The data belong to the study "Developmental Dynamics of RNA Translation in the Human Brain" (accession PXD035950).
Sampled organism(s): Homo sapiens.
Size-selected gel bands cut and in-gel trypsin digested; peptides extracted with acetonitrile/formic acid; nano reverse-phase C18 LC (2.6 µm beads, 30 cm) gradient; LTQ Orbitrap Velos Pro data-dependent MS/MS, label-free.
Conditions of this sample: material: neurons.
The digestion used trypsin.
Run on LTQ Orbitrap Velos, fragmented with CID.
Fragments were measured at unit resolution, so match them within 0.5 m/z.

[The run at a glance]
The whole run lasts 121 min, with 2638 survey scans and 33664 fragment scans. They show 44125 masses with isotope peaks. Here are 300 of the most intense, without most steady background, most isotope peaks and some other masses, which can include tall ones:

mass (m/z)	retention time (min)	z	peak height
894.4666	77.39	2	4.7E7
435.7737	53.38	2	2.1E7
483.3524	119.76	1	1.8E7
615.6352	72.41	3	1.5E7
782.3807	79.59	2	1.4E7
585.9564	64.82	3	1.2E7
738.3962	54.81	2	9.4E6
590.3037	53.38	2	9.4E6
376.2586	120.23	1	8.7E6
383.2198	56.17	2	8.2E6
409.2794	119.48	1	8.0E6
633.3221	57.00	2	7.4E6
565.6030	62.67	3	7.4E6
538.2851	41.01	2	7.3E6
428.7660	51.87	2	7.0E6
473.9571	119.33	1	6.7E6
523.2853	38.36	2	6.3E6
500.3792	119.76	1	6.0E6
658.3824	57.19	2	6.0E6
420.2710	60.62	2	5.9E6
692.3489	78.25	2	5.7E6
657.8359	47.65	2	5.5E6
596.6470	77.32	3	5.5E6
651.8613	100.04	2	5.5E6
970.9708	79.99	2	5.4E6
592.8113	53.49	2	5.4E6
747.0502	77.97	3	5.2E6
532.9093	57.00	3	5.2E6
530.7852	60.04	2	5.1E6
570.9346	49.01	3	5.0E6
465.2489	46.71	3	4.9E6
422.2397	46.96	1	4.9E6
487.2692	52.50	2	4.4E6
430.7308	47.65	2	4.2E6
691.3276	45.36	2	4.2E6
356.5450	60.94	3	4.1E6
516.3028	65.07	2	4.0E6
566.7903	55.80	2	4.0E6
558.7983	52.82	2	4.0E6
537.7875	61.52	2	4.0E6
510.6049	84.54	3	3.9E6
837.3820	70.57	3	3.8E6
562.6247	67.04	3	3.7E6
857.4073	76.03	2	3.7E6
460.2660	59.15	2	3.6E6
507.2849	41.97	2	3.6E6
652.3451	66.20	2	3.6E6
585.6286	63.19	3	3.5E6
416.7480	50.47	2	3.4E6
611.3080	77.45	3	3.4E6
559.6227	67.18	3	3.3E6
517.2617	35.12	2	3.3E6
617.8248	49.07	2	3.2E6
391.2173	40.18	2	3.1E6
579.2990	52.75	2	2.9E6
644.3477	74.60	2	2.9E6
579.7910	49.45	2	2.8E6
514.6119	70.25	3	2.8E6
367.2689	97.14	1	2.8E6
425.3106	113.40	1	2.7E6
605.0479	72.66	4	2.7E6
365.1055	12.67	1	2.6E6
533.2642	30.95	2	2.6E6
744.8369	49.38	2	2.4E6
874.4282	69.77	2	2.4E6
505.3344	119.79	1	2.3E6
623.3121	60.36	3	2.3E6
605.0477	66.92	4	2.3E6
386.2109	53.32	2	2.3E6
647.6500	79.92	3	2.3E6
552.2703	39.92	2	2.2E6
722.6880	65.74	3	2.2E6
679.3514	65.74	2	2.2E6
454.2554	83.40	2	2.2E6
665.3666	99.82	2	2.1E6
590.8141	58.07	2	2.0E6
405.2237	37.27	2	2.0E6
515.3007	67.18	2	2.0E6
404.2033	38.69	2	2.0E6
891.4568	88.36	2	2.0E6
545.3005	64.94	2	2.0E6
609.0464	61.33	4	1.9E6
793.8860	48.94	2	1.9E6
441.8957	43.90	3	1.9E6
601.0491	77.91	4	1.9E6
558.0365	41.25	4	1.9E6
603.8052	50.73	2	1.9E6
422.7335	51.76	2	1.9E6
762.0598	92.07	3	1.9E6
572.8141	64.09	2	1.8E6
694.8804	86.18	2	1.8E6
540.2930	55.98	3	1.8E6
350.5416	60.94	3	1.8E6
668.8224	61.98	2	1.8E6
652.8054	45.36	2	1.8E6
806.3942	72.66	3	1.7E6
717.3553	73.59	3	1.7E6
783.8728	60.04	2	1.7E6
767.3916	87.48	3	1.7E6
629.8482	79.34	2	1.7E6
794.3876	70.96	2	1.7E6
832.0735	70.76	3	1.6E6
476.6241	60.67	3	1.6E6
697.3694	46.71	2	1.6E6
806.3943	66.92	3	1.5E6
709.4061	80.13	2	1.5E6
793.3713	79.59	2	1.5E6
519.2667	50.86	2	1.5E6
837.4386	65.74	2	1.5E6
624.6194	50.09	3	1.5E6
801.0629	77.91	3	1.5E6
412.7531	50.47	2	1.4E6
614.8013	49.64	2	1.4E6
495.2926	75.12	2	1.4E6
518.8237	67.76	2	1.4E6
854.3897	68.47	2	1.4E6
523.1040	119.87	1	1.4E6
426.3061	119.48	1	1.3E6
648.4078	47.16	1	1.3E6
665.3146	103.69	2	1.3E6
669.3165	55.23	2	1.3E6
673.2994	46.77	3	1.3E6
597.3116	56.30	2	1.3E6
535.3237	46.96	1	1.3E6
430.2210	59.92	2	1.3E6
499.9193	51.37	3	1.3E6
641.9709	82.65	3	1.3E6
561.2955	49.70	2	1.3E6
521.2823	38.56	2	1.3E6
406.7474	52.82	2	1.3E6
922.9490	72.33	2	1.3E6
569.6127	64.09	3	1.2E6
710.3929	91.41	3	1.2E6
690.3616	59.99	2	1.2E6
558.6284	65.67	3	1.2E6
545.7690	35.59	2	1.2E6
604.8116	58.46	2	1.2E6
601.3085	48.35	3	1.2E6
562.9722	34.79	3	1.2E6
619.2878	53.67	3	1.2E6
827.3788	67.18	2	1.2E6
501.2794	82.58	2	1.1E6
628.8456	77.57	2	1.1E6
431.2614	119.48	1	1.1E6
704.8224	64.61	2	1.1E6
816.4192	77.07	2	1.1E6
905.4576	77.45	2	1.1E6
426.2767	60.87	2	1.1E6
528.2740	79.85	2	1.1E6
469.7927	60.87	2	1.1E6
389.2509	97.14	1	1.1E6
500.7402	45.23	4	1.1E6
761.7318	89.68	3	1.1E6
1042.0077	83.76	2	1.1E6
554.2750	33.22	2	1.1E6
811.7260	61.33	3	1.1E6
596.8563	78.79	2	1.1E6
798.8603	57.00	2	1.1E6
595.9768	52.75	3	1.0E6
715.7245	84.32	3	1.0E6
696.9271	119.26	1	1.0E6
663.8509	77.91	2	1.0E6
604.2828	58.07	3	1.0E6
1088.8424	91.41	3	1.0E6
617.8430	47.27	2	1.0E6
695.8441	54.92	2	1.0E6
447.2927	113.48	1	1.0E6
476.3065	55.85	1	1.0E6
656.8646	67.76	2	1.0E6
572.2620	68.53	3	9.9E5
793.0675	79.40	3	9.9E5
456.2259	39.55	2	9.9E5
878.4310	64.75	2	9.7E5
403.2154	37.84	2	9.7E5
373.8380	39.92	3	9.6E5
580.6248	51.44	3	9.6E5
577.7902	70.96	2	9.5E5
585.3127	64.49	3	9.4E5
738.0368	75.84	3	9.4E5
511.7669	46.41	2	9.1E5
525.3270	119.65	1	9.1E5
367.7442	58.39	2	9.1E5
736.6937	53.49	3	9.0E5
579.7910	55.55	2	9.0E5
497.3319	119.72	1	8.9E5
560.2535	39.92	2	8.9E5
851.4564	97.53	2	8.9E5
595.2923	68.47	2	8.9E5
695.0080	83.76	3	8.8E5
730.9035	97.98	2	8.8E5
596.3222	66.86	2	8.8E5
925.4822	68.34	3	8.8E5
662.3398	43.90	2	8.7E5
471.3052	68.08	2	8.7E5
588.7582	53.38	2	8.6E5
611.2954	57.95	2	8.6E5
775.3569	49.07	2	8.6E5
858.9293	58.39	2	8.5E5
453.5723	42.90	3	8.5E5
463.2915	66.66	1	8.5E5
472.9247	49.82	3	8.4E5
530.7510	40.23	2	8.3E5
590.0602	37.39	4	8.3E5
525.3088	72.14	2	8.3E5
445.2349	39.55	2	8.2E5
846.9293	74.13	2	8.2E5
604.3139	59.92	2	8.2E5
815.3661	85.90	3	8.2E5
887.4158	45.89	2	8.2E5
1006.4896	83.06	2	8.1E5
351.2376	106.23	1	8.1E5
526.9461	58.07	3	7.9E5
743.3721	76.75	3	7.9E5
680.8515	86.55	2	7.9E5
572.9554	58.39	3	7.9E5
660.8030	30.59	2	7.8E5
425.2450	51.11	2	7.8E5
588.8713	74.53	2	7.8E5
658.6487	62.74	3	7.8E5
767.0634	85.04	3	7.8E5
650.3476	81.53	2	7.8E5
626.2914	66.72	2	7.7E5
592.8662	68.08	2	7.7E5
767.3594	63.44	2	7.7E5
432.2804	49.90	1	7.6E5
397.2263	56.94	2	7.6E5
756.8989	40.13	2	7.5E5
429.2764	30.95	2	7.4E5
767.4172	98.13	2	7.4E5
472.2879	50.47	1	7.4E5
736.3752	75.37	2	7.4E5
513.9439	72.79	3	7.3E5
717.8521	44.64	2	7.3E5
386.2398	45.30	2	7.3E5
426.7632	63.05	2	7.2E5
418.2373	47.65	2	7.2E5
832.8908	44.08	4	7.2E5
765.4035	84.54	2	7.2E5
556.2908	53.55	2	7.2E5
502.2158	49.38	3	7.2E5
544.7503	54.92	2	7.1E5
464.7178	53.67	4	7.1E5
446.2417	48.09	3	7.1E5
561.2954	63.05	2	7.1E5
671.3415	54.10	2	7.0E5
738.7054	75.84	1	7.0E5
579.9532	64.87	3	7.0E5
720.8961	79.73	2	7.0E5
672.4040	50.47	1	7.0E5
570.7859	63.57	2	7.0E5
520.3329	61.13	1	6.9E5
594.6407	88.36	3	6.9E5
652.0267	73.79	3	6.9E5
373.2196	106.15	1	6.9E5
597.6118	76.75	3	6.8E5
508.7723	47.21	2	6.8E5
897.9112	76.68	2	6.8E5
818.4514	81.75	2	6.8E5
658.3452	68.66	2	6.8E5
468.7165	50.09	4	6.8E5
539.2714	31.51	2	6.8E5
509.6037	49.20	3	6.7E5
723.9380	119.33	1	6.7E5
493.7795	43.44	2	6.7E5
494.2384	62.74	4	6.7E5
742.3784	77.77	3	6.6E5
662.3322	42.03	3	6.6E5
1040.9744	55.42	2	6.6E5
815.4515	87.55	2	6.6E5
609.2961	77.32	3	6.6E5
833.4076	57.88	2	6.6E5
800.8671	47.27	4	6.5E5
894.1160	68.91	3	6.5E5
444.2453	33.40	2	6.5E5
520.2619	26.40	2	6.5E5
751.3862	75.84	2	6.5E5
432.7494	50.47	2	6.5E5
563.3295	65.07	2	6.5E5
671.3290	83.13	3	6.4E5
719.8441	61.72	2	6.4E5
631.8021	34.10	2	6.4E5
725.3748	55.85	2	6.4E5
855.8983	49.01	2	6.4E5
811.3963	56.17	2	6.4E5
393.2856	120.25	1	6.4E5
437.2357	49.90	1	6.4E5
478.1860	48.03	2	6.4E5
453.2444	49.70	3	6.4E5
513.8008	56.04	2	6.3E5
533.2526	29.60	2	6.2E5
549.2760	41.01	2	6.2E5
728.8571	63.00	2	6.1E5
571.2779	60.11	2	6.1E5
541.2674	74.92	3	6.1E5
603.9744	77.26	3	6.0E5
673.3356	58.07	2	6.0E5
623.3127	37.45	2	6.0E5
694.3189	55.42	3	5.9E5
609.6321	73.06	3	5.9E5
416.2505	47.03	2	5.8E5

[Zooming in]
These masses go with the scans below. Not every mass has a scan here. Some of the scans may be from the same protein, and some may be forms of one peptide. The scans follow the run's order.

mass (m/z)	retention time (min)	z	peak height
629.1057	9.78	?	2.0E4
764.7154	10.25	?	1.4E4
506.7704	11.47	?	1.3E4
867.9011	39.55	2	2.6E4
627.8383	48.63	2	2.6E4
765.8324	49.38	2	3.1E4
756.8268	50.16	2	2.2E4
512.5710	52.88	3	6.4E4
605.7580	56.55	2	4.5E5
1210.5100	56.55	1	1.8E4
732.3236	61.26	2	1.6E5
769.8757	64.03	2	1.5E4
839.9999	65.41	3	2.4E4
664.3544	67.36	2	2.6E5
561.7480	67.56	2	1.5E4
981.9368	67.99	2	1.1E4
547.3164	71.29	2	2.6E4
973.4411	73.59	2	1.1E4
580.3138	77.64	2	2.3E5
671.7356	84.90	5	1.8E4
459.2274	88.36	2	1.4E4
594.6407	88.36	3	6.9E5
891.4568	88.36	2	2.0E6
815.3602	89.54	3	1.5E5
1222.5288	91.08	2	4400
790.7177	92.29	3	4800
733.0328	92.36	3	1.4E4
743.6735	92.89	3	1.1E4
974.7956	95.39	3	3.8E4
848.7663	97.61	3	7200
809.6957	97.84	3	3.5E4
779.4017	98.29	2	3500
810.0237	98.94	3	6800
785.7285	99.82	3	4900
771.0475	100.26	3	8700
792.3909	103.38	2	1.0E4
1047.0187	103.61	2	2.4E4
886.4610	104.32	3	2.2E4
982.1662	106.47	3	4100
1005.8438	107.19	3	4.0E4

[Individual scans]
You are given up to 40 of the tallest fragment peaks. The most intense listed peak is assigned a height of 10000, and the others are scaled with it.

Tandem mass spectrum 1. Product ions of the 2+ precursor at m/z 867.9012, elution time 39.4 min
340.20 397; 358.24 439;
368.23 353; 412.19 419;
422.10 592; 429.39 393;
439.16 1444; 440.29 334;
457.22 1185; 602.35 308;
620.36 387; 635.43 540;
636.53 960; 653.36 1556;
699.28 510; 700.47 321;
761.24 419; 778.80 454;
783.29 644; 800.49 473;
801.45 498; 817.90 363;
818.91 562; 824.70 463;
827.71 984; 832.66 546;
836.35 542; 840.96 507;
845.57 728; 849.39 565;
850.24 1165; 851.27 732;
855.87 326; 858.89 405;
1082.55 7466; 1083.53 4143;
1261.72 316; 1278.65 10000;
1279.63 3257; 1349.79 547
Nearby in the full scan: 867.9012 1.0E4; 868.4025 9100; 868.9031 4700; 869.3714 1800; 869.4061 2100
Peak annotations:
y5	602.35
y6	699.28
y7	800.49
y10	1082.55
y12	1278.65
y13	1349.79
y16++	832.66
b5	457.22
b7	653.36
y12-NH3	1261.72
b4-H2O	368.23
b5-H2O	439.16
b7-H2O	635.43
b7-NH3	636.53
a4	358.24
a5	429.39
precursor-H2O++	858.89
y10 isotope	1083.53
y12 isotope	1279.63
Proposed peptides:
1. AVNTAPVPGQTPHDESD	firm, 99%

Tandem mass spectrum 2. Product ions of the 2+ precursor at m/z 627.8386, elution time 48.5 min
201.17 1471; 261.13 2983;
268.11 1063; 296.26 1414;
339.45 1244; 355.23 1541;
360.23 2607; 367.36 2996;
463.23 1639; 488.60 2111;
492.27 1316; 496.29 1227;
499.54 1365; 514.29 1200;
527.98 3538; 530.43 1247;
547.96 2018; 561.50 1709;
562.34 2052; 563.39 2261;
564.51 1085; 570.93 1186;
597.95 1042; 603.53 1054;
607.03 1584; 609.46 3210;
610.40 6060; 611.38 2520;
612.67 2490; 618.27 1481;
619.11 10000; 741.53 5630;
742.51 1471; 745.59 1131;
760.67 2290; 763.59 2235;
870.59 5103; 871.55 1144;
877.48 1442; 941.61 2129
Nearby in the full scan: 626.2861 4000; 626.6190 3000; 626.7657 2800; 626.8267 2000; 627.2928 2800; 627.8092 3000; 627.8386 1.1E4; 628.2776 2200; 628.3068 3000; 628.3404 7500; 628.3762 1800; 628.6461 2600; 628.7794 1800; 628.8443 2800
Peak annotations:
y2	261.13
y3	360.23
y5	530.43
y7	741.53
y8	870.59
y9	941.61
y10++	527.98
y11++	563.39
b2	201.17
b5	514.29
b3-H2O	296.26
b4-H2O	367.36
b5-H2O	496.29
b9-H2O	877.48
b6-H2O or y6-NH3	610.40
precursor-H2O++	619.11
y7 isotope	742.51
y8 isotope	871.55
Proposed peptides:
1. EALAENPGLVNK	firm, 99%

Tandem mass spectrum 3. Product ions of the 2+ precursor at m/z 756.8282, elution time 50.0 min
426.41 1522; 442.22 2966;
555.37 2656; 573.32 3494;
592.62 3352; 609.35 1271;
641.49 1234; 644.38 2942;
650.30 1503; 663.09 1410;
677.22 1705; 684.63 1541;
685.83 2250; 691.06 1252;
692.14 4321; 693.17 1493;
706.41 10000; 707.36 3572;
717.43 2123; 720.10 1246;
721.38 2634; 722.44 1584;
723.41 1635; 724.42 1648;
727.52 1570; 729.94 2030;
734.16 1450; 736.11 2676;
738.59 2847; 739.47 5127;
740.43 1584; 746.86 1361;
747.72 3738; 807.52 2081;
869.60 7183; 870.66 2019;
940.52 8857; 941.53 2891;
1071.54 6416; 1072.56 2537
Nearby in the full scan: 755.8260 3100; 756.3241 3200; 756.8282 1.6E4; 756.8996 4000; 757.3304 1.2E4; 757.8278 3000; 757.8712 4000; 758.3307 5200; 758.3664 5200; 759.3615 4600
Peak annotations:
y4	426.41
y6	706.41
y7	869.60
y8	940.52
y9	1071.54
y13++	721.38
b5	442.22
b6	573.32
b7	644.38
b8	807.52
y5 or b6-H2O	555.37
precursor-H2O++	747.72
y6 isotope	707.36
y7 isotope	870.66
y8 isotope	941.53
y9 isotope	1072.56
Proposed peptides:
1. AAADLMAYC[Trioxidation]EAHAK	good, 85%

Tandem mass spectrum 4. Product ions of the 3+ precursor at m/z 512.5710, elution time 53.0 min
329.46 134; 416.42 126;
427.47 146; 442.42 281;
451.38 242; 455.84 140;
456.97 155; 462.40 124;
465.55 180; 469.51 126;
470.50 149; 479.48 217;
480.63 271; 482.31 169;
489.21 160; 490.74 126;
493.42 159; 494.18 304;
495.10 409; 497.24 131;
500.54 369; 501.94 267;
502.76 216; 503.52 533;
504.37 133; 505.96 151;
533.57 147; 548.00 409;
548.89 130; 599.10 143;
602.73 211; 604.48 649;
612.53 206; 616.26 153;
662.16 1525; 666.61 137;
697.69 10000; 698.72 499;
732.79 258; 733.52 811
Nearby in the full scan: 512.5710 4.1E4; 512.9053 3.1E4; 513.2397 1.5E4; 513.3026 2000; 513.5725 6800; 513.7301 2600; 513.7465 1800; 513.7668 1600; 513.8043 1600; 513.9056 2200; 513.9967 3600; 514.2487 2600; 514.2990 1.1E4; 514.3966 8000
Peak annotations:
y9++	548.00
y10++	604.48
y11++	662.16
y12++	697.69
y13++	732.79
b5	442.42
Proposed peptides:
1. AAADLMAYC[Propionamide]EAHAK	good, 90%

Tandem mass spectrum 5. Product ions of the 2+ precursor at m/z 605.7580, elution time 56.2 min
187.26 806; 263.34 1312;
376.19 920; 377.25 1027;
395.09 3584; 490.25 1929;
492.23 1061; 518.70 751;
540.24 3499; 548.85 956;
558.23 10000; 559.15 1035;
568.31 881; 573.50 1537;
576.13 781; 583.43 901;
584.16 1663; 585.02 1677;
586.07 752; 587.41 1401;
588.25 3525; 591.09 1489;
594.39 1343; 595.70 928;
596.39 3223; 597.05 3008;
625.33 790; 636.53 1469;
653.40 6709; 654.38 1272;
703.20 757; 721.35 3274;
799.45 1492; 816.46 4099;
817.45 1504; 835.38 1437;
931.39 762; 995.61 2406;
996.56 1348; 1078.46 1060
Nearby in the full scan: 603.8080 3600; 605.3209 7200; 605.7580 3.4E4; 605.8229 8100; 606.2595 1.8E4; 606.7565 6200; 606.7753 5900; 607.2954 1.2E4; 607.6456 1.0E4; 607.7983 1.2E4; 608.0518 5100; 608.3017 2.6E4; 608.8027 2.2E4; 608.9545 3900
Peak annotations:
y3	395.09
y4	558.23
y5	721.35
y6	835.38
b2	263.34
b3	376.19
b4	490.25
b5	653.40
b6	816.46
b8	1078.46
y3-H2O	377.25
y5-H2O	703.20
b6-NH3	799.45
a5	625.33
precursor-H2O++	596.39
y4 isotope	559.15
b5 isotope	654.38
b6 isotope	817.45
Proposed peptides:
1. VYINYYDM[Oxidation]N	firm, 99%

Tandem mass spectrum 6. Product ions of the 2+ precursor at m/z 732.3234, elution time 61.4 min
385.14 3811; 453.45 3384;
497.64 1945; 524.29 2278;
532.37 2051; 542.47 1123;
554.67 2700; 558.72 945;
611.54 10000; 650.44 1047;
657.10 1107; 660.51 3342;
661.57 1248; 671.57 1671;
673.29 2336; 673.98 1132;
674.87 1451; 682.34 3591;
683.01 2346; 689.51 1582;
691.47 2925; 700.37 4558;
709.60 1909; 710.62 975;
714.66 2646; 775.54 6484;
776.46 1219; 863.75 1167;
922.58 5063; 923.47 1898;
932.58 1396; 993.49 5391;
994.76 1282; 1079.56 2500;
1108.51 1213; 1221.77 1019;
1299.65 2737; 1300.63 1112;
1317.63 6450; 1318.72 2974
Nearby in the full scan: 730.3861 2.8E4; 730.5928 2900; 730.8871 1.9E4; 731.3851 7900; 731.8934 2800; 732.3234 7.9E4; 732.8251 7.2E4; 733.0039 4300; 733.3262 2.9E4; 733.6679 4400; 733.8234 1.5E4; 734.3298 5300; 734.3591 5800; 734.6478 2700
Peak annotations:
y3	385.14
y4	532.37
y5	660.51
y6	775.54
y7	922.58
y8	993.49
y8++	497.64
y9	1108.51
y10	1221.77
y10++	611.54
b5	542.47
b6	689.51
b8	932.58
b9	1079.56
b11	1317.63
b4-H2O	453.45
b5-H2O	524.29
b6-H2O	671.57
b11-H2O	1299.65
y5 isotope	661.57
y6 isotope	776.46
y7 isotope	923.47
b11 isotope	1318.72
Proposed peptides:
1. EILDAFDKM[Oxidation]C[Trioxidation]SK	good, 85%

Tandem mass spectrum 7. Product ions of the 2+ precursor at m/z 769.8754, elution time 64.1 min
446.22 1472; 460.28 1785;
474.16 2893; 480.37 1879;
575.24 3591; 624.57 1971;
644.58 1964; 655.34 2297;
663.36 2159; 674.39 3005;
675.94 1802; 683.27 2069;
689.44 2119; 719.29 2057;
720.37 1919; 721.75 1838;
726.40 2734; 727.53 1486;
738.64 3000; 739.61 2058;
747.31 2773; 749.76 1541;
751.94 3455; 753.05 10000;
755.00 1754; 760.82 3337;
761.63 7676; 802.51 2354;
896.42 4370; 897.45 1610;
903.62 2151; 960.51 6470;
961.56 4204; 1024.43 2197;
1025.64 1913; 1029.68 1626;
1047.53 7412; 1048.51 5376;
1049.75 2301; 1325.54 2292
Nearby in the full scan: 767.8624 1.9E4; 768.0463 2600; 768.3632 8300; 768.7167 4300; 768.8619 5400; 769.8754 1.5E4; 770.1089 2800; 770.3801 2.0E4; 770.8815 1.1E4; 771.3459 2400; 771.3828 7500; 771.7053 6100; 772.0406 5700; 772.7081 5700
Peak annotations:
y4	460.28
y5	575.24
y6	674.39
y7	802.51
y8	903.62
y9	960.51
y10	1047.53
y12++	624.57
y14++	726.40
b8-H2O	719.29
precursor-H2O++	760.82
y9 isotope	961.56
y10 isotope	1048.51
Proposed peptides:
1. SGFSLSGTQVDEGVR	firm, 99%

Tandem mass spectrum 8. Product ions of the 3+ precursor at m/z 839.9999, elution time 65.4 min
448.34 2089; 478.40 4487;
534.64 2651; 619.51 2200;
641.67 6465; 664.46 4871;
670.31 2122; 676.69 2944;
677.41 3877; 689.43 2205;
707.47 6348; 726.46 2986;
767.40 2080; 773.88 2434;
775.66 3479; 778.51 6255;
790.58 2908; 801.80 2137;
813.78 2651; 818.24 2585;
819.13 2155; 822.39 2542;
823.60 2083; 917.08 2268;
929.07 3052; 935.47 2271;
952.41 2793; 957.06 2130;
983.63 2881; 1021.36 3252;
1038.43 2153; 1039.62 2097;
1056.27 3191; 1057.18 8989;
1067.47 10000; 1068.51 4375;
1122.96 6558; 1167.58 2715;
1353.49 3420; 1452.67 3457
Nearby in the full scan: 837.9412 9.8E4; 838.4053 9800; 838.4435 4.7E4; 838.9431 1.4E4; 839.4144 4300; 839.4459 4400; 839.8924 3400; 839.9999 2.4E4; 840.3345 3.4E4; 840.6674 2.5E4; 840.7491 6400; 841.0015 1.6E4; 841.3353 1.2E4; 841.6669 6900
Peak annotations:
y4	478.40
y6	707.47
y7	778.51
y8	952.41
y9	1067.47
y9++	534.64
y11++	619.51
b4	448.34
b6	664.46
b9	1038.43
b11++	641.67
b13++	726.46
b17++	957.06
b19++	1056.27
y6-H2O	689.43
y8-NH3	935.47
y17-H2O++	983.63
b12++ or y12++	676.69
b18++ or b9-NH3	1021.36
y9 isotope	1068.51
Proposed peptides:
1. NADM[Oxidation]SEDMQQDAVDC[Propionamide]ATQAMEK	tentative, 55%
2. NADMSEDM[Oxidation]QQDAVDC[Propionamide]ATQAMEK	speculative, 30%
Localization is not certain.

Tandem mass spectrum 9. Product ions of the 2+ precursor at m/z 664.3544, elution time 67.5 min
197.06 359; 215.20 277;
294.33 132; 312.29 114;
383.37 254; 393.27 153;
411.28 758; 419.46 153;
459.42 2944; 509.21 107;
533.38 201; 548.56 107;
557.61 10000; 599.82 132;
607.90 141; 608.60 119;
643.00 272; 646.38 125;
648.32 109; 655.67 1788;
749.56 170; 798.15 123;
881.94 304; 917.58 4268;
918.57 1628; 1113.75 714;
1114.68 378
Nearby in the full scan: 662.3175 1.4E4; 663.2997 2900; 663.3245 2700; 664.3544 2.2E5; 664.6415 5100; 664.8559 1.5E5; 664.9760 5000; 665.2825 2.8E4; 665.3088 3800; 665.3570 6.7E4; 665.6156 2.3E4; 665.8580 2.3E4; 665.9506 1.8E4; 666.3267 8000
Peak annotations:
y4	533.38
y8	917.58
y8++	459.42
y10	1113.75
y10++	557.61
b2	215.20
b4	411.28
b2-H2O	197.06
b3-H2O	294.33
a4	383.37
precursor-H2O++	655.67
y8 isotope	918.57
y10 isotope	1114.68
Proposed peptides:
1. LTPVPASENPFR	firm, 99%

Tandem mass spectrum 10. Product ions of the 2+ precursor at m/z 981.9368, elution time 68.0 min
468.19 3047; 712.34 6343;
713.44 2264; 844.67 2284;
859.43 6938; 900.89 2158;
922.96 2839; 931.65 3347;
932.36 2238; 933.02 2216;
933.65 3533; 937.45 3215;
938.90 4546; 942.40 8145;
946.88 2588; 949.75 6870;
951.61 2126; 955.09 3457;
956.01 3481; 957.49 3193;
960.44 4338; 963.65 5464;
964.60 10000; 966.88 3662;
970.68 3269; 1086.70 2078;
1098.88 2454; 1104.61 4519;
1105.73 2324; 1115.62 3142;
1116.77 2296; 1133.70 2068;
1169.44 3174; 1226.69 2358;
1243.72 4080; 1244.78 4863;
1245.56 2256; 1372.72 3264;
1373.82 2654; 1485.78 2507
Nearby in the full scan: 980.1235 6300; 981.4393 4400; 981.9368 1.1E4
Peak annotations:
y3	468.19
y5	712.34
y6	859.43
y8	1115.62
y9	1243.72
y10	1372.72
y11	1485.78
y14++	932.36
y9-NH3	1226.69
y14-H2O++	922.96
b8-H2O	957.49
b9-NH3	1086.70
y5 isotope	713.44
y8 isotope	1116.77
y10 isotope	1373.82
Proposed peptides:
1. VM[Oxidation]TELEQQQFDEFC[Propionamide]K with an M+1 precursor	firm, 99%

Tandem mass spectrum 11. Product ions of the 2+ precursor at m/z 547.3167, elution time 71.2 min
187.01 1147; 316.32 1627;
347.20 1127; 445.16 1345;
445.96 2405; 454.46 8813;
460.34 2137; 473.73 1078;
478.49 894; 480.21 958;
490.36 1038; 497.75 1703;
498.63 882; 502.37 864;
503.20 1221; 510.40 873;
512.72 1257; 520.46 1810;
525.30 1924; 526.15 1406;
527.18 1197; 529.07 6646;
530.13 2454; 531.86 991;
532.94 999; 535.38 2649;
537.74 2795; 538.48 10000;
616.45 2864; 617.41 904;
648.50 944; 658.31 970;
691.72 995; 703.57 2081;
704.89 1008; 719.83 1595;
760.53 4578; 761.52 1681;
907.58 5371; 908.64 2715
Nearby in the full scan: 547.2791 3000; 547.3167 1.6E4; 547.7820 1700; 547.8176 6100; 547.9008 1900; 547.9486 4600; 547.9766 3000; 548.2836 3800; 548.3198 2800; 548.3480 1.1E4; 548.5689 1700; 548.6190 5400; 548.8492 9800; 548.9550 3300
Peak annotations:
y3	347.20
y4	460.34
y6	616.45
y7	703.57
y8	760.53
y9	907.58
y9++	454.46
b2	187.01
b6	535.38
precursor-H2O++	538.48
y6 isotope	617.41
y8 isotope	761.52
y9 isotope	908.64
Proposed peptides:
1. VSFGSGVLTVK	firm, 99%

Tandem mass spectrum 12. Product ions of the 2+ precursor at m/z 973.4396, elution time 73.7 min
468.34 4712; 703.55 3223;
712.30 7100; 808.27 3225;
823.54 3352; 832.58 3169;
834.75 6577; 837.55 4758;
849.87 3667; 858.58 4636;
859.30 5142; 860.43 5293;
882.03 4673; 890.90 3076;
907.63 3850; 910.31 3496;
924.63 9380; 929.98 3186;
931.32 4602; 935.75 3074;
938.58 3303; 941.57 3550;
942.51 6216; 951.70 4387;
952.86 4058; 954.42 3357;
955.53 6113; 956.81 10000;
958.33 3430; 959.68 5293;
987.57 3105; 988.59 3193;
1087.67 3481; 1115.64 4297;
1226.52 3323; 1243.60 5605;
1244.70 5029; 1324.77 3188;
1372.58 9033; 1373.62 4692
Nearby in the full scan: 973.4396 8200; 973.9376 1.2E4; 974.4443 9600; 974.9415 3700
Peak annotations:
y3	468.34
y5	712.30
y6	859.30
y7	987.57
y8	1115.64
y9	1243.60
y10	1372.58
y13++	858.58
b6	703.55
b8	959.68
b9	1087.67
y9 isotope	1244.70
y10 isotope	1373.62
Proposed peptides:
1. VMTELEQQQFDEFC[Propionamide]K	firm, 99%

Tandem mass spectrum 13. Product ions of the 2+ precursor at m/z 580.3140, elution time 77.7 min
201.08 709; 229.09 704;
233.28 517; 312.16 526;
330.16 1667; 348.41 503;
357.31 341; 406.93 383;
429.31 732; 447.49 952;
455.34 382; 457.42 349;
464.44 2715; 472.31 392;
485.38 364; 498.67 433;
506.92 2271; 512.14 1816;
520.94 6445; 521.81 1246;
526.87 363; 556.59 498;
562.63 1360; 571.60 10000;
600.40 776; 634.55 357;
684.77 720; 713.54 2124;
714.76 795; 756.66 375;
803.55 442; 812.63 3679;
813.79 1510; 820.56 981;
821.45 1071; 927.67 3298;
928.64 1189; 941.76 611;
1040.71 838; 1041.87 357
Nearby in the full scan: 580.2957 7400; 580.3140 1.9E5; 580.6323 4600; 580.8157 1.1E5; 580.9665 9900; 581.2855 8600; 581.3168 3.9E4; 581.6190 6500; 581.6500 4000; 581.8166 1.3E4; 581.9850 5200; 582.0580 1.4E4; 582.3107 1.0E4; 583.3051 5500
Peak annotations:
y3	348.41
y4	447.49
y7	803.55
b3	357.31
b4	472.31
b6	713.54
b7	812.63
b8	941.76
y4-H2O	429.31
b4-NH3	455.34
precursor-H2O++	571.60
b7 isotope	813.79
Proposed peptides:
1. QLDDLKVELS	good, 90%

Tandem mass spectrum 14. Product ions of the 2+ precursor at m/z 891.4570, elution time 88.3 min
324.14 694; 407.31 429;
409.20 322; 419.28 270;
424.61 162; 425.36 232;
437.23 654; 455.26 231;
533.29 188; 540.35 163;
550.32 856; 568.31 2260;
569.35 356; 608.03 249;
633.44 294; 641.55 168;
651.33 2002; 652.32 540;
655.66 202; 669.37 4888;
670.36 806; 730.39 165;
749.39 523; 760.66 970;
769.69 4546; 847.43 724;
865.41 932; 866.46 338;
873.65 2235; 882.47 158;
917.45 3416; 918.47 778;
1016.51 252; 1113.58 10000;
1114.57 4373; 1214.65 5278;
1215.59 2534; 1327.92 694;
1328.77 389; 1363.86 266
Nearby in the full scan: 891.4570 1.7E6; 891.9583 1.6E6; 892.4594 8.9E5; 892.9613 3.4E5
Against scan 9, this peptide measures about 454.21 Da heavier. The peaks in common include that scan's y4, y8 and y10. Shifted by that mass: that scan's b2 to 669.37 (b6 here), b4 to 865.41 (b8 here).
Peak annotations:
y3	419.28
y4	533.29
y6	749.39
y8	917.45
y9	1016.51
y10	1113.58
y11	1214.65
y11++	608.03
y14++	769.69
b4	455.26
b5	568.31
b6	669.37
b8	865.41
b13	1363.86
y14-H2O++	760.66
b3-H2O	324.14
b4-H2O	437.23
b5-H2O	550.32
b6-H2O	651.33
b8-H2O	847.43
a5	540.35
b5 isotope	569.35
b6 isotope	670.36
b8 isotope	866.46
y8 isotope	918.47
y10 isotope	1114.57
y11 isotope	1215.59
Proposed peptides:
1. EDPLLTPVPASENPFR	firm, 99%

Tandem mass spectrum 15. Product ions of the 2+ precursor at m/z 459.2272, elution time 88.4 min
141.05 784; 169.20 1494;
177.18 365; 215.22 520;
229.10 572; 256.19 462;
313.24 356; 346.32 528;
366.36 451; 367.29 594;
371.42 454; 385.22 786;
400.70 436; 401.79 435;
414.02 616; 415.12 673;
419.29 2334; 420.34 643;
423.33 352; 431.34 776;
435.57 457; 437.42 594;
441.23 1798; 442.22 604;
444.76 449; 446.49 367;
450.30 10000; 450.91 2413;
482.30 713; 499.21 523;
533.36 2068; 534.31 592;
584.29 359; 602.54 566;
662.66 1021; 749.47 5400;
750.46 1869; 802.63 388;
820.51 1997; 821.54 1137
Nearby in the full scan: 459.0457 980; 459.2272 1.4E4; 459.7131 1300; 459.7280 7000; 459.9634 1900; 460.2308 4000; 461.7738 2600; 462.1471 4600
Compared with scan 14, this peptide measures about 864.46 Da lighter. The two peak together, so the shorter may have broken off the longer in the ion source. Shared peaks include that scan's y3, y4 and y6. Shifted by that mass: that scan's b13 to 499.21 (b5 here).
Peak annotations:
y3	419.29
y4	533.36
y6	749.47
y7	820.51
b2	169.20
b3	256.19
b4	385.22
b5	499.21
b4-H2O	367.29
b5-NH3	482.30
precursor-H2O++	450.30
y3 isotope	420.34
y4 isotope	534.31
y6 isotope	750.46
y7 isotope	821.54
Proposed peptides:
1. PASENPFR	firm, 99%

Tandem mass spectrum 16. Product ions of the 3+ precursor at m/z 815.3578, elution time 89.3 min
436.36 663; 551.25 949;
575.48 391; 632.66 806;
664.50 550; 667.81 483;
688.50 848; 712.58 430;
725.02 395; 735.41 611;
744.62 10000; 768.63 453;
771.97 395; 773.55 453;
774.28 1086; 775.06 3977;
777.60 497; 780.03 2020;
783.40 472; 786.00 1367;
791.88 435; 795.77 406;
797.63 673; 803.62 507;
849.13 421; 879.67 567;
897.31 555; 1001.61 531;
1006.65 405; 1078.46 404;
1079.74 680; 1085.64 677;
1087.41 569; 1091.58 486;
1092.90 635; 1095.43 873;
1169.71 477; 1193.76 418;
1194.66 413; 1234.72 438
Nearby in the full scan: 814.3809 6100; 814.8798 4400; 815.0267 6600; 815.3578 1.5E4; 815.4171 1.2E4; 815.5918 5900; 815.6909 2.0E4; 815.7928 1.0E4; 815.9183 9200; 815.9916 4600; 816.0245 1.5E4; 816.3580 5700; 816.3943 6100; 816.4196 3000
Peak annotations: none made
Proposed peptides: no peptide assigned

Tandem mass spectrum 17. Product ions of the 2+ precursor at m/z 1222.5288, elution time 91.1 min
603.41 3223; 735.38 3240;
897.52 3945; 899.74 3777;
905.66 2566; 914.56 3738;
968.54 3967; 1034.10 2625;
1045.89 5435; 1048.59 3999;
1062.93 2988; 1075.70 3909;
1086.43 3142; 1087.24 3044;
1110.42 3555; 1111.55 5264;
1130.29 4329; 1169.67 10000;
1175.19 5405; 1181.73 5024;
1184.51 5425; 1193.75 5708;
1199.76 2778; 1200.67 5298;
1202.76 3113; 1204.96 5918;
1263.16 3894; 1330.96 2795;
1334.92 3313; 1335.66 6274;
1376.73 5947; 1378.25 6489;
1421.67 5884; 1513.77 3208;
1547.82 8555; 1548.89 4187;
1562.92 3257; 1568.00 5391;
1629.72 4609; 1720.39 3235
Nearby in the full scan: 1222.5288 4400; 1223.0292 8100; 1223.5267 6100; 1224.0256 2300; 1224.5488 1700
Peak annotations:
y8	897.52
y10	1110.42
y11	1181.73
y14	1513.77
b13	1547.82
b7-NH3	914.56
b13 isotope	1548.89
Proposed peptides:
1. VYINYYDM[Oxidation]NAANVGWN[Deamidated]NSTFA	speculative, 25%
2. VYINYYDM[Oxidation]NAANVGWNN[Deamidated]STFA	speculative, 20%
Localization is not certain.

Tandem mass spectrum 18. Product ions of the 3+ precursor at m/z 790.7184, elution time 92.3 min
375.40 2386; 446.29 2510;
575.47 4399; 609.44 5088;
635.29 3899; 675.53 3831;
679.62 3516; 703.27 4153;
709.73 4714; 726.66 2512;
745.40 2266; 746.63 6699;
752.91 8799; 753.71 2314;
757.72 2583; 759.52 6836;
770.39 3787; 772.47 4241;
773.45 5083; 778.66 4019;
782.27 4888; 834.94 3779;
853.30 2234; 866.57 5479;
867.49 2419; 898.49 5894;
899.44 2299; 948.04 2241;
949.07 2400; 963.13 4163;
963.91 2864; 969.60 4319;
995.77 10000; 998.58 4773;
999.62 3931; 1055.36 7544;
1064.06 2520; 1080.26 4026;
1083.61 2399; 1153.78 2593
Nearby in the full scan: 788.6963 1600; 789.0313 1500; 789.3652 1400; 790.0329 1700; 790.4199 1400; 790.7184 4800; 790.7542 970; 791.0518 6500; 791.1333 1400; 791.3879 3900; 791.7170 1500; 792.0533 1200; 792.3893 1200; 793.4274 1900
Peak annotations:
y3	375.40
y4	446.29
y5	575.47
y7	866.57
y8	995.77
y10	1153.78
b11++	609.44
b16++	898.49
b17++	963.13
b18++	998.58
b19++	1055.36
y7 isotope	867.49
Proposed peptides:
1. DPGERFPLSFASAEYQEALSR	firm, 99%

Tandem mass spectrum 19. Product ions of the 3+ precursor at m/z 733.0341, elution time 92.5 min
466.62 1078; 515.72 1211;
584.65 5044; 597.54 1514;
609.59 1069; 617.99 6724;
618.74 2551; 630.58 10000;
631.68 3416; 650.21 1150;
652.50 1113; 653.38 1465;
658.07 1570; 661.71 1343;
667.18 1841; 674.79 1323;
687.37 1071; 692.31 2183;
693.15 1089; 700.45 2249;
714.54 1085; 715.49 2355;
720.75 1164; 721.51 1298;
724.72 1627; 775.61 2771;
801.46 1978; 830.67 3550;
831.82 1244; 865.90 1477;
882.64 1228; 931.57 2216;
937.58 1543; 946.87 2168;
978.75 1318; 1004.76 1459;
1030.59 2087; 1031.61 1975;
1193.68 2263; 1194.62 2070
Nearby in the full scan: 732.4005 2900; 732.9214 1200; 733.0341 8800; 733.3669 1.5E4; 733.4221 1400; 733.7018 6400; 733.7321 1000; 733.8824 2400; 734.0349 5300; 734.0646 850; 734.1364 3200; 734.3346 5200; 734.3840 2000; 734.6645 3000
Peak annotations:
y6	630.58
y8	830.67
y9	1004.76
y10++	584.65
b9	931.57
b10	1030.59
b11	1193.68
b11++	597.54
b7-NH3	700.45
b14-H2O++	775.61
y6 isotope	631.68
y8 isotope	831.82
b11 isotope	1194.62
Proposed peptides:
1. FAQEALGDVVYC[Propionamide]SLPEVGTK	good, 90%

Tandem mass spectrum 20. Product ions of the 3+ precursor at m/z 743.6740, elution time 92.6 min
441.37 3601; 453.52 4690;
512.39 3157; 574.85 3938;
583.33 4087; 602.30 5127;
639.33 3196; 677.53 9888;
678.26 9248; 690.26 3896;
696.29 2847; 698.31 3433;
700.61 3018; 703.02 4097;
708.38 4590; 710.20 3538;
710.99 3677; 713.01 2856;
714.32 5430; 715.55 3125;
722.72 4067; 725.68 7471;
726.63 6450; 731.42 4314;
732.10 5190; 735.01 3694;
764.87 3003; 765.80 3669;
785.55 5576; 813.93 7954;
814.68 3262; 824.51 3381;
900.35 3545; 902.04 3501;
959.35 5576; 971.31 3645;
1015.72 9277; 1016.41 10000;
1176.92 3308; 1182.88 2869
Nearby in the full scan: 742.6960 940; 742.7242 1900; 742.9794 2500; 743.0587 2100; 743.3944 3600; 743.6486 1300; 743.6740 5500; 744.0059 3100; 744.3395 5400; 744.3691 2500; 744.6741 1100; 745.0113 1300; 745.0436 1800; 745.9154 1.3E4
Peak annotations:
y5	714.32
y6	785.55
y11++	703.02
y17++	1015.72
b4	441.37
b5	512.39
b6	583.33
b11	1182.88
b17++	971.31
y5-H2O	696.29
Proposed peptides:
1. AQQLAAELEVEMMADM[Oxidation]YNR	fair, 80%
2. AQQLAAELEVEM[Oxidation]MADMYNR	speculative, 15%
Localization is not certain.

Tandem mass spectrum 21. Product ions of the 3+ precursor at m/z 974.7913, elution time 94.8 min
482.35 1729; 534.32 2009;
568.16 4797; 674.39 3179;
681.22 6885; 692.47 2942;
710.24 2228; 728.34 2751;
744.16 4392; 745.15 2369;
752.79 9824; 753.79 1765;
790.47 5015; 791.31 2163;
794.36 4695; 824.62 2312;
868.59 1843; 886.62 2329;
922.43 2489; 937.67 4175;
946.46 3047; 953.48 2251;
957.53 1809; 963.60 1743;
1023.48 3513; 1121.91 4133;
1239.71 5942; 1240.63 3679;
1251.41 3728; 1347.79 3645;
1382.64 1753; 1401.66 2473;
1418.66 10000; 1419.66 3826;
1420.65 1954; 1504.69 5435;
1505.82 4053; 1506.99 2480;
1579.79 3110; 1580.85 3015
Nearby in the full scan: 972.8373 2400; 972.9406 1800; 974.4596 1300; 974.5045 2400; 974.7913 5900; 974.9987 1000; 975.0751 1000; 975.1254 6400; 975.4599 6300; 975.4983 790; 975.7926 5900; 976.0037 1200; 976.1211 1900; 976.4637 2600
Peak annotations: none made
Proposed peptides: none found

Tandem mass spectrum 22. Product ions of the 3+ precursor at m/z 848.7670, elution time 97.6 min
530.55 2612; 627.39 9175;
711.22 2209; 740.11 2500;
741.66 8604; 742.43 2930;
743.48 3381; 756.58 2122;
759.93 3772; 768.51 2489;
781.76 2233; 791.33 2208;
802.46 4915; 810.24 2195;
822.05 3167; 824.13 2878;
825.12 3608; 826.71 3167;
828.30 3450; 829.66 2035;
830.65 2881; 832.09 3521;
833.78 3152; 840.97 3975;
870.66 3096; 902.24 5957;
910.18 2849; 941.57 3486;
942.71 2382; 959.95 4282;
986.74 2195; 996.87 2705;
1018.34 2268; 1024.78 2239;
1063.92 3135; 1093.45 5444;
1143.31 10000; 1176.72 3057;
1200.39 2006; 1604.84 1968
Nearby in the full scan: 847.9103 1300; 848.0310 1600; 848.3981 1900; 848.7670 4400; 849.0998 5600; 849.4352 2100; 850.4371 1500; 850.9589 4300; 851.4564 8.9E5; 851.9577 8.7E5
Compared with scan 2, this peptide measures about 1289.62 Da heavier. The peaks in common include scan 2's y5, y8 and y9.
Peak annotations:
y5	530.55
y6	627.39
y8	870.66
y9	941.57
b8	833.78
b11	1176.72
b15++	802.46
b18++	959.95
b21++	1093.45
y7 or y14++	741.66
y9 isotope	942.71
Proposed peptides:
1. YSPLSGEVTEINEALAENPGLVNK	good, 90%

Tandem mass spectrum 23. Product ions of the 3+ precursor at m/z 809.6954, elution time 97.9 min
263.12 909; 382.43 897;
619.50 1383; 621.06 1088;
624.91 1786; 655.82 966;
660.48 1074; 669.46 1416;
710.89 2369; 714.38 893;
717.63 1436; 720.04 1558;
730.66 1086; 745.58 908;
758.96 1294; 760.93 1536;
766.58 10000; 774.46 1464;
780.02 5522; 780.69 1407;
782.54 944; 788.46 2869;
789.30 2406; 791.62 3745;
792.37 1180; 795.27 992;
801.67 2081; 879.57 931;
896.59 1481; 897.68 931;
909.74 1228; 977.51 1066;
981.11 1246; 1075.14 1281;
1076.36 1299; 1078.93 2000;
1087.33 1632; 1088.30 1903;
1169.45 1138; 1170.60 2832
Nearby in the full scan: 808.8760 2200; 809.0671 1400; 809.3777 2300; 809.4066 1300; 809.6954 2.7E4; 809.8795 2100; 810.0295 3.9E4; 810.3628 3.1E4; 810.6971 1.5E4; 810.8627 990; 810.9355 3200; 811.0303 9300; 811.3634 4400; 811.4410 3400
Peak annotations:
y8	896.59
b2	263.12
b13++	766.58
b14++	795.27
b20++	1169.45
y9-H2O	977.51
y8 isotope	897.68
Proposed peptides:
1. VYINYYDMNAANVGWNNSTFA	tentative, 60%

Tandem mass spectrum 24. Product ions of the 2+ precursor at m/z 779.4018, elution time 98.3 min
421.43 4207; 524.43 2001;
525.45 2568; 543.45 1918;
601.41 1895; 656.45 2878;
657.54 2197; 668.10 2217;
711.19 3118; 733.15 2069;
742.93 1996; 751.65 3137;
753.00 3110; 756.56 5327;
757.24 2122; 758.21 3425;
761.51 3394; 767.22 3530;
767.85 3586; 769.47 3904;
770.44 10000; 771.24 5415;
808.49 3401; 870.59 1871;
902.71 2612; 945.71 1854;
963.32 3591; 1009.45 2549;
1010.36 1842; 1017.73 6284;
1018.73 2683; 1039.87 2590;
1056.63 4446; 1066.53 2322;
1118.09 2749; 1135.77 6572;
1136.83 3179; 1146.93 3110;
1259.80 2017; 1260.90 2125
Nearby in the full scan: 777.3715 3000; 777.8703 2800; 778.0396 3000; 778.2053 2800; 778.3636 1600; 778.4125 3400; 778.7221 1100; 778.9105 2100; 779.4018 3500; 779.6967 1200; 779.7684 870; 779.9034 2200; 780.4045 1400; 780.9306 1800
Peak annotations:
y5	543.45
y6	656.45
y8	870.59
y9	1017.73
y10	1146.93
y11	1259.80
b8	902.71
y5-H2O	525.45
b5-NH3	524.43
a12	1260.90
precursor-H2O++	770.44
y9 isotope	1018.73
Proposed peptides:
1. QGLLEFVDITATNH	firm, 99%

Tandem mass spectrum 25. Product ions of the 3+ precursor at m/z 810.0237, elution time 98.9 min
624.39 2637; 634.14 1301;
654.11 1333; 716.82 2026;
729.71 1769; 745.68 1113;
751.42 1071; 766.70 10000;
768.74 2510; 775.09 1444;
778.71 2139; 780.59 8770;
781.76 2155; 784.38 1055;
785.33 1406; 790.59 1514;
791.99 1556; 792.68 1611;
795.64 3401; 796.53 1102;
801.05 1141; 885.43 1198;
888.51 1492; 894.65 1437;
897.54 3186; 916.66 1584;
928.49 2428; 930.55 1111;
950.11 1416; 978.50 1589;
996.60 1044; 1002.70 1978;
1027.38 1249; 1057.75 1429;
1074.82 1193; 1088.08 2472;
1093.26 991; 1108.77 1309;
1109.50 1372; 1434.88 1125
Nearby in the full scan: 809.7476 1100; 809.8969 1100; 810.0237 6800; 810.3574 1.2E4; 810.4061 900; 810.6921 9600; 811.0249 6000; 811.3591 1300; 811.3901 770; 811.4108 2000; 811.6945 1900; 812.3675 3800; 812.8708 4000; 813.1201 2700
Peak annotations:
y6	654.11
y8	897.54
y9	996.60
b10++	624.39
b12++	716.82
b13++	766.70
b17++	1002.70
y9-H2O	978.50
Proposed peptides:
1. VYINYYDMNAANVGWNN[Deamidated]STFA	speculative, 30%
2. VYINYYDMNAANVGWN[Deamidated]NSTFA	speculative, 25%
Localization is not certain.

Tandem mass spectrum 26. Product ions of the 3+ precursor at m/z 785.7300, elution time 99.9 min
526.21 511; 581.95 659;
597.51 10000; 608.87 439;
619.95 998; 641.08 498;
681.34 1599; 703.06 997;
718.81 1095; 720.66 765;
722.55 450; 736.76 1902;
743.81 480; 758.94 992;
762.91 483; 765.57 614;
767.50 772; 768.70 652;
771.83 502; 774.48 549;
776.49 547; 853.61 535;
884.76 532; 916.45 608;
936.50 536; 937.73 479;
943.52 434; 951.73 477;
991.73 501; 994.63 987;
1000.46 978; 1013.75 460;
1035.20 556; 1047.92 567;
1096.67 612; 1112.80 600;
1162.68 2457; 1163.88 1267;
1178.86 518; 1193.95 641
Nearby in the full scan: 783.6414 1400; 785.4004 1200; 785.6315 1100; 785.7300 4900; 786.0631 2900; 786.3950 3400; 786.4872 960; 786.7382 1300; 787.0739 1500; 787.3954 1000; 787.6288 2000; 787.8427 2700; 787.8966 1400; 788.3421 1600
Peak annotations:
y9	1096.67
y10++	597.51
y12++	681.34
y19+++	718.81
b9	994.63
b11	1162.68
b11++	581.95
b14++	736.76
b18++	991.73
Proposed peptides:
1. DSPFIAHILPAPPDC[Trioxidation]FPDKVK	speculative, 35%

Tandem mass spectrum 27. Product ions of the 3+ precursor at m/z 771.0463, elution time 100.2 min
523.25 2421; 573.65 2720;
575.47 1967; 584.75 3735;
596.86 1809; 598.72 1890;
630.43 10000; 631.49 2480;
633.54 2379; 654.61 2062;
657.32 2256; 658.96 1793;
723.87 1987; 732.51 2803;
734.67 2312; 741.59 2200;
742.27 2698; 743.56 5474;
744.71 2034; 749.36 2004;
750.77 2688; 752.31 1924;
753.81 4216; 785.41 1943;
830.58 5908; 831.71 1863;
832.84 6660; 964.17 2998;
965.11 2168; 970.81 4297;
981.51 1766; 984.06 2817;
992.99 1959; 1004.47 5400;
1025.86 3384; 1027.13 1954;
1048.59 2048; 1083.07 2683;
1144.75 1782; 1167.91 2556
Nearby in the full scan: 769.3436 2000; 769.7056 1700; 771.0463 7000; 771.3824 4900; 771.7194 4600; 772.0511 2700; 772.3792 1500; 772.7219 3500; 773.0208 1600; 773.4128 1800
Relative to scan 19, this peptide measures about 114.04 Da heavier. Shared peaks include that scan's y6, y8 and y10++. Shifted by that mass, divided by the ion's charge: that scan's b10 to 1144.75 (b11 here), b11++ to 654.61 (b12++ here).
Peak annotations:
y6	630.43
y7	743.56
y8	830.58
y10++	584.75
y19++	1025.86
b10++	523.25
b11	1144.75
b12++	654.61
b13++	741.59
b20++	1083.07
y9 or b18++	1004.47
y6 isotope	631.49
y7 isotope	744.71
y8 isotope	831.71
Proposed peptides:
1. NFAQEALGDVVYC[Propionamide]SLPEVGTK	good, 90%

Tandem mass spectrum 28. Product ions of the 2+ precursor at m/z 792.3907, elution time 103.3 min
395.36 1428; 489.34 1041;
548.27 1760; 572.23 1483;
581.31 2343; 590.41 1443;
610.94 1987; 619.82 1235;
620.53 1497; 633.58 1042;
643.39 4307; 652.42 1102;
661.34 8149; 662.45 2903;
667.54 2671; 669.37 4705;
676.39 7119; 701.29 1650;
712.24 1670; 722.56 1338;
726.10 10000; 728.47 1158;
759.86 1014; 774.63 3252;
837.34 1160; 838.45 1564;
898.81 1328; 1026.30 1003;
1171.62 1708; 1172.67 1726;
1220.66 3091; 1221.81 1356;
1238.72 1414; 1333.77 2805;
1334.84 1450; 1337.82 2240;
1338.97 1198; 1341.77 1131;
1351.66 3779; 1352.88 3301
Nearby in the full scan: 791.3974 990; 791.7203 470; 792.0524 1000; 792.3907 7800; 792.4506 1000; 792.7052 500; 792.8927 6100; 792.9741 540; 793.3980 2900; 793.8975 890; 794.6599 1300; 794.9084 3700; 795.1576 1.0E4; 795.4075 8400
Peak annotations:
y6	701.29
y7	838.45
y9	1171.62
y11	1341.77
b10	1238.72
b10++	619.82
b11	1351.66
b11++	676.39
b12++	726.10
b4-H2O	395.36
b5-H2O	581.31
b10-H2O	1220.66
b11-H2O	1333.77
b10-H2O isotope	1221.81
b11-H2O isotope	1334.84
Proposed peptides:
1. EIGLWFHPEELVD	firm, 99%

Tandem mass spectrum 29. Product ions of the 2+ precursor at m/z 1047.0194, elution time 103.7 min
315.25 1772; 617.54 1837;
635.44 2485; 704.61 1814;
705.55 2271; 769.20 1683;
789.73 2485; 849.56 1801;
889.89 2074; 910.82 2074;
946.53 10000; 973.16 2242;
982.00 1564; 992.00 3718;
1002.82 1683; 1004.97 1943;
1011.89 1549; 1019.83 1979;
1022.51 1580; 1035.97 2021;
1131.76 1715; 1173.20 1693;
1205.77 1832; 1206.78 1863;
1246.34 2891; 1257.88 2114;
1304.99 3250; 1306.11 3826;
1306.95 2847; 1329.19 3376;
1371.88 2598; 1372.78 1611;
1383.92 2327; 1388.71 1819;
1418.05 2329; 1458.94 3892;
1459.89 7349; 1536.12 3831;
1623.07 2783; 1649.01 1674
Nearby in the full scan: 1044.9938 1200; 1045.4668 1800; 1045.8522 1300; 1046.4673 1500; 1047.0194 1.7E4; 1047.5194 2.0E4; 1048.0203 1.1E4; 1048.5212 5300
Peak annotations:
y7	789.73
y13	1371.88
y14	1458.94
b6	635.44
b10	1019.83
b12	1205.77
b13	1304.99
y12-NH3	1257.88
b6-H2O	617.54
b7-H2O	704.61
y13 isotope	1372.78
Proposed peptides:
1. AASELYSPLSGEVTEINEAL	tentative, 55%

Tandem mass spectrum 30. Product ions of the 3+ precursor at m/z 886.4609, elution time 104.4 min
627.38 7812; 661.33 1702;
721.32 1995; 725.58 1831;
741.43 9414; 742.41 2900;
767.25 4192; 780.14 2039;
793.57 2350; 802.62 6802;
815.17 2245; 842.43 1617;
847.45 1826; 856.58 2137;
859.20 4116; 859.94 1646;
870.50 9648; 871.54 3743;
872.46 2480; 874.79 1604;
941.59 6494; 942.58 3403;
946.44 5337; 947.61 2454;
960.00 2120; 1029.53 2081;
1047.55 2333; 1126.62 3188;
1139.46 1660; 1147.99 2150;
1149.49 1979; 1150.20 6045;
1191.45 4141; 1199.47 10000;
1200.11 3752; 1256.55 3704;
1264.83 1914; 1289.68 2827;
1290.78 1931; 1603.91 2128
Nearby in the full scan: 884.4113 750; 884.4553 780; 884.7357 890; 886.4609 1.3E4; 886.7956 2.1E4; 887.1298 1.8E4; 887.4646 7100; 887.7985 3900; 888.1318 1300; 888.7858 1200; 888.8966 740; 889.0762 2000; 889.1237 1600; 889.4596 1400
Against scan 22, the neutral mass is about 113.08 Da heavier. Recurring here: that scan's y6, y8 and y9. Moved by the same mass, divided by the ion's charge: scan 22's b8 to 946.44 (b9 here), b11 to 1289.68 (b12 here), b15++ to 859.20 (b16++ here).
Peak annotations:
y6	627.38
y7	741.43
y8	870.50
y9	941.59
y16++	856.58
y22++	1147.99
y23++	1191.45
b6	661.33
b8	847.45
b9	946.44
b10	1047.55
b12	1289.68
b14++	767.25
b15	1603.91
b15++	802.62
b16++	859.20
b22++	1149.49
b23++	1199.47
b24++	1256.55
b10-H2O	1029.53
b15-H2O++	793.57
y7 isotope	742.41
y8 isotope	871.54
y9 isotope	942.58
b9 isotope	947.61
b12 isotope	1290.78
Proposed peptides:
1. LYSPLSGEVTEINEALAENPGLVNK	firm, 99%

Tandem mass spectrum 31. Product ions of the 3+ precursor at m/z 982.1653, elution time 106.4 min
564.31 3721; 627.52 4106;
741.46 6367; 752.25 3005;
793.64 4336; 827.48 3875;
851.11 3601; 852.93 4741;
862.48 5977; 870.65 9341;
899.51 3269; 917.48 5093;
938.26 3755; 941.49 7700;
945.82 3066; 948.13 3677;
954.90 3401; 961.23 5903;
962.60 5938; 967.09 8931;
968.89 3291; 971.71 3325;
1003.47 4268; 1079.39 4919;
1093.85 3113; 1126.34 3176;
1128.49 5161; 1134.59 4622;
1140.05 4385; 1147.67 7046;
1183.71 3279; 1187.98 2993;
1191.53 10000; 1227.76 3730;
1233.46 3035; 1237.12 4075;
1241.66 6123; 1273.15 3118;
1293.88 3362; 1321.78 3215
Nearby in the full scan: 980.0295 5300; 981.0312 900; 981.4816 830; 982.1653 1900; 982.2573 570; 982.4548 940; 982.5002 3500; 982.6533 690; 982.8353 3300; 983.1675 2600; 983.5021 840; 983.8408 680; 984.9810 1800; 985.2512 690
Against scan 30, this peptide measures about 287.11 Da heavier. Recurring here: scan 30's y6, y7, y8, y9, y22++ and y23++. Shifted by that mass: that scan's b8 to 1134.59 (b11 here).
Peak annotations:
y6	627.52
y7	741.46
y8	870.65
y9	941.49
y22++	1147.67
y23++	1191.53
b5	564.31
b11	1134.59
Proposed peptides:
1. ASELYSPLSGEVTEINEALAENPGLVNK	good, 90%

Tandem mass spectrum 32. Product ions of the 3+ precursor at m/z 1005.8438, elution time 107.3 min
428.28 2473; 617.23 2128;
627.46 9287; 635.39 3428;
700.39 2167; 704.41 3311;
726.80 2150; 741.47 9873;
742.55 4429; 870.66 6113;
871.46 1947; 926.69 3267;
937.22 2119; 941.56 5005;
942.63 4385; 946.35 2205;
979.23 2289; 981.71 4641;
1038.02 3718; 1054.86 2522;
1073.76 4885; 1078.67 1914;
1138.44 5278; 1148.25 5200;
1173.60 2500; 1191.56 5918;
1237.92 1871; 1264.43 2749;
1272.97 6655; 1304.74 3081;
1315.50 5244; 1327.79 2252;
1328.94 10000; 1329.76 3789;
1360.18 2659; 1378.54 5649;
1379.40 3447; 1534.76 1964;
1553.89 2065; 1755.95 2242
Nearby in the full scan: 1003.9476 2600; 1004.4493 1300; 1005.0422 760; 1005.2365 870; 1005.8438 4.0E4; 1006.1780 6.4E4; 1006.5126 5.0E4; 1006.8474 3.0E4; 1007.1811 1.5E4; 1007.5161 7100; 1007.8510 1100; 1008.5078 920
Compared with scan 31, the neutral mass is about 71.04 Da heavier. Shared peaks include scan 31's y6, y7, y8, y9 and y23++. Shifted by that mass: scan 31's b5 to 635.39 (b6 here).
Peak annotations:
y6	627.46
y7	741.47
y8	870.66
y9	941.56
y10	1054.86
y23++	1191.56
y24++	1272.97
b6	635.39
b13	1304.74
b15	1534.76
b18++	946.35
b19++	981.71
b20++	1038.02
b21++	1073.76
b22++	1138.44
b26++	1328.94
b27++	1378.54
b7-H2O	704.41
b18-H2O++	937.22
y7 isotope	742.55
y8 isotope	871.46
Proposed peptides:
1. AASELYSPLSGEVTEINEALAENPGLVNK	good, 90%

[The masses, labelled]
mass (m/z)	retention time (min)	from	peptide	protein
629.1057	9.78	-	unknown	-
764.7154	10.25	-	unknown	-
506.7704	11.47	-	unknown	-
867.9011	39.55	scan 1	AVNTAPVPGQTPHDESD	SYT7 (or a close relative)
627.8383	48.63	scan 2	EALAENPGLVNK	GCSH
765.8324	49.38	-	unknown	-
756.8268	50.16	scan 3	AAADLMAYC[Trioxidation]EAHAK	GNG2
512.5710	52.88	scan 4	AAADLMAYC[Propionamide]EAHAK	GNG2
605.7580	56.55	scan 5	VYINYYDM[Oxidation]N	MIF
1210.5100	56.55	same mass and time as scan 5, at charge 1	VYINYYDM[Oxidation]N	MIF
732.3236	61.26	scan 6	EILDAFDKM[Oxidation]C[Trioxidation]SK	PSAP
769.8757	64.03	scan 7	SGFSLSGTQVDEGVR	DPYSL3
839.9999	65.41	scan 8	NADM[Oxidation]SEDMQQDAVDC[Propionamide]ATQAMEK (site uncertain)	DYNLL2
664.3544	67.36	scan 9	LTPVPASENPFR	GNG2
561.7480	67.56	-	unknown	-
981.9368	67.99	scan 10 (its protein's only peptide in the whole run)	VM[Oxidation]TELEQQQFDEFC[Propionamide]K with an M+1 precursor	SVBP (rests on one peptide)
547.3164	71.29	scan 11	VSFGSGVLTVK	FXN
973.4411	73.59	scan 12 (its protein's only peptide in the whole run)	VMTELEQQQFDEFC[Propionamide]K	SVBP (rests on one peptide)
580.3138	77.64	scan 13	QLDDLKVELS	RPL35
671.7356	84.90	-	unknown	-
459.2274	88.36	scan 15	PASENPFR	GNG2 (or a close relative)
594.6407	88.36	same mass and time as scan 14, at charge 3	EDPLLTPVPASENPFR	GNG2
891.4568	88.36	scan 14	EDPLLTPVPASENPFR	GNG2
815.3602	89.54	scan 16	unknown	-
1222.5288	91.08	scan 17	VYINYYDM[Oxidation]NAANVGWN[Deamidated]NSTFA (only a guess)	MIF, if the peptide is right
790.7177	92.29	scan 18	DPGERFPLSFASAEYQEALSR	GALNS
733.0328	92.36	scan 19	FAQEALGDVVYC[Propionamide]SLPEVGTK	GCSH
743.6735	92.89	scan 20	AQQLAAELEVEMMADM[Oxidation]YNR (site uncertain)	TIMM10
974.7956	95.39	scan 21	unknown	-
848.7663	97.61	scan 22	YSPLSGEVTEINEALAENPGLVNK	GCSH
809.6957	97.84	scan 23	VYINYYDMNAANVGWNNSTFA (uncertain)	MIF, if the peptide is right
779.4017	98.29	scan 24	QGLLEFVDITATNH	GLRX
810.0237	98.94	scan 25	VYINYYDMNAANVGWNN[Deamidated]STFA (only a guess)	MIF, if the peptide is right
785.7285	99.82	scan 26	DSPFIAHILPAPPDC[Trioxidation]FPDKVK (only a guess)	FLNC, if the peptide is right
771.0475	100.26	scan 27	NFAQEALGDVVYC[Propionamide]SLPEVGTK	GCSH
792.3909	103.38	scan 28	EIGLWFHPEELVD	NME1
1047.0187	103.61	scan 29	AASELYSPLSGEVTEINEAL (uncertain)	GCSH, if the peptide is right
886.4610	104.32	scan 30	LYSPLSGEVTEINEALAENPGLVNK	GCSH
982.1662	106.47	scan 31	ASELYSPLSGEVTEINEALAENPGLVNK	GCSH
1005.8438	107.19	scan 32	AASELYSPLSGEVTEINEALAENPGLVNK	GCSH

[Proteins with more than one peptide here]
- Scans 2, 19, 22, 27, 30, 31 and 32: 7 peptides of Glycine cleavage system H protein, mitochondrial (GCSH, P23434). These scans cover residues 73-93 and 108-136 of its 173 residues. Scan 29 may belong here too.
- Scans 3, 4, 9, 14 and 15: 4 peptides of Guanine nucleotide-binding protein G(I)/G(S)/G(O) subunit gamma-2 (GNG2, P59768). These scans cover residues 33-62 of its 71 residues. 1 of the peptides could also come from a close relative.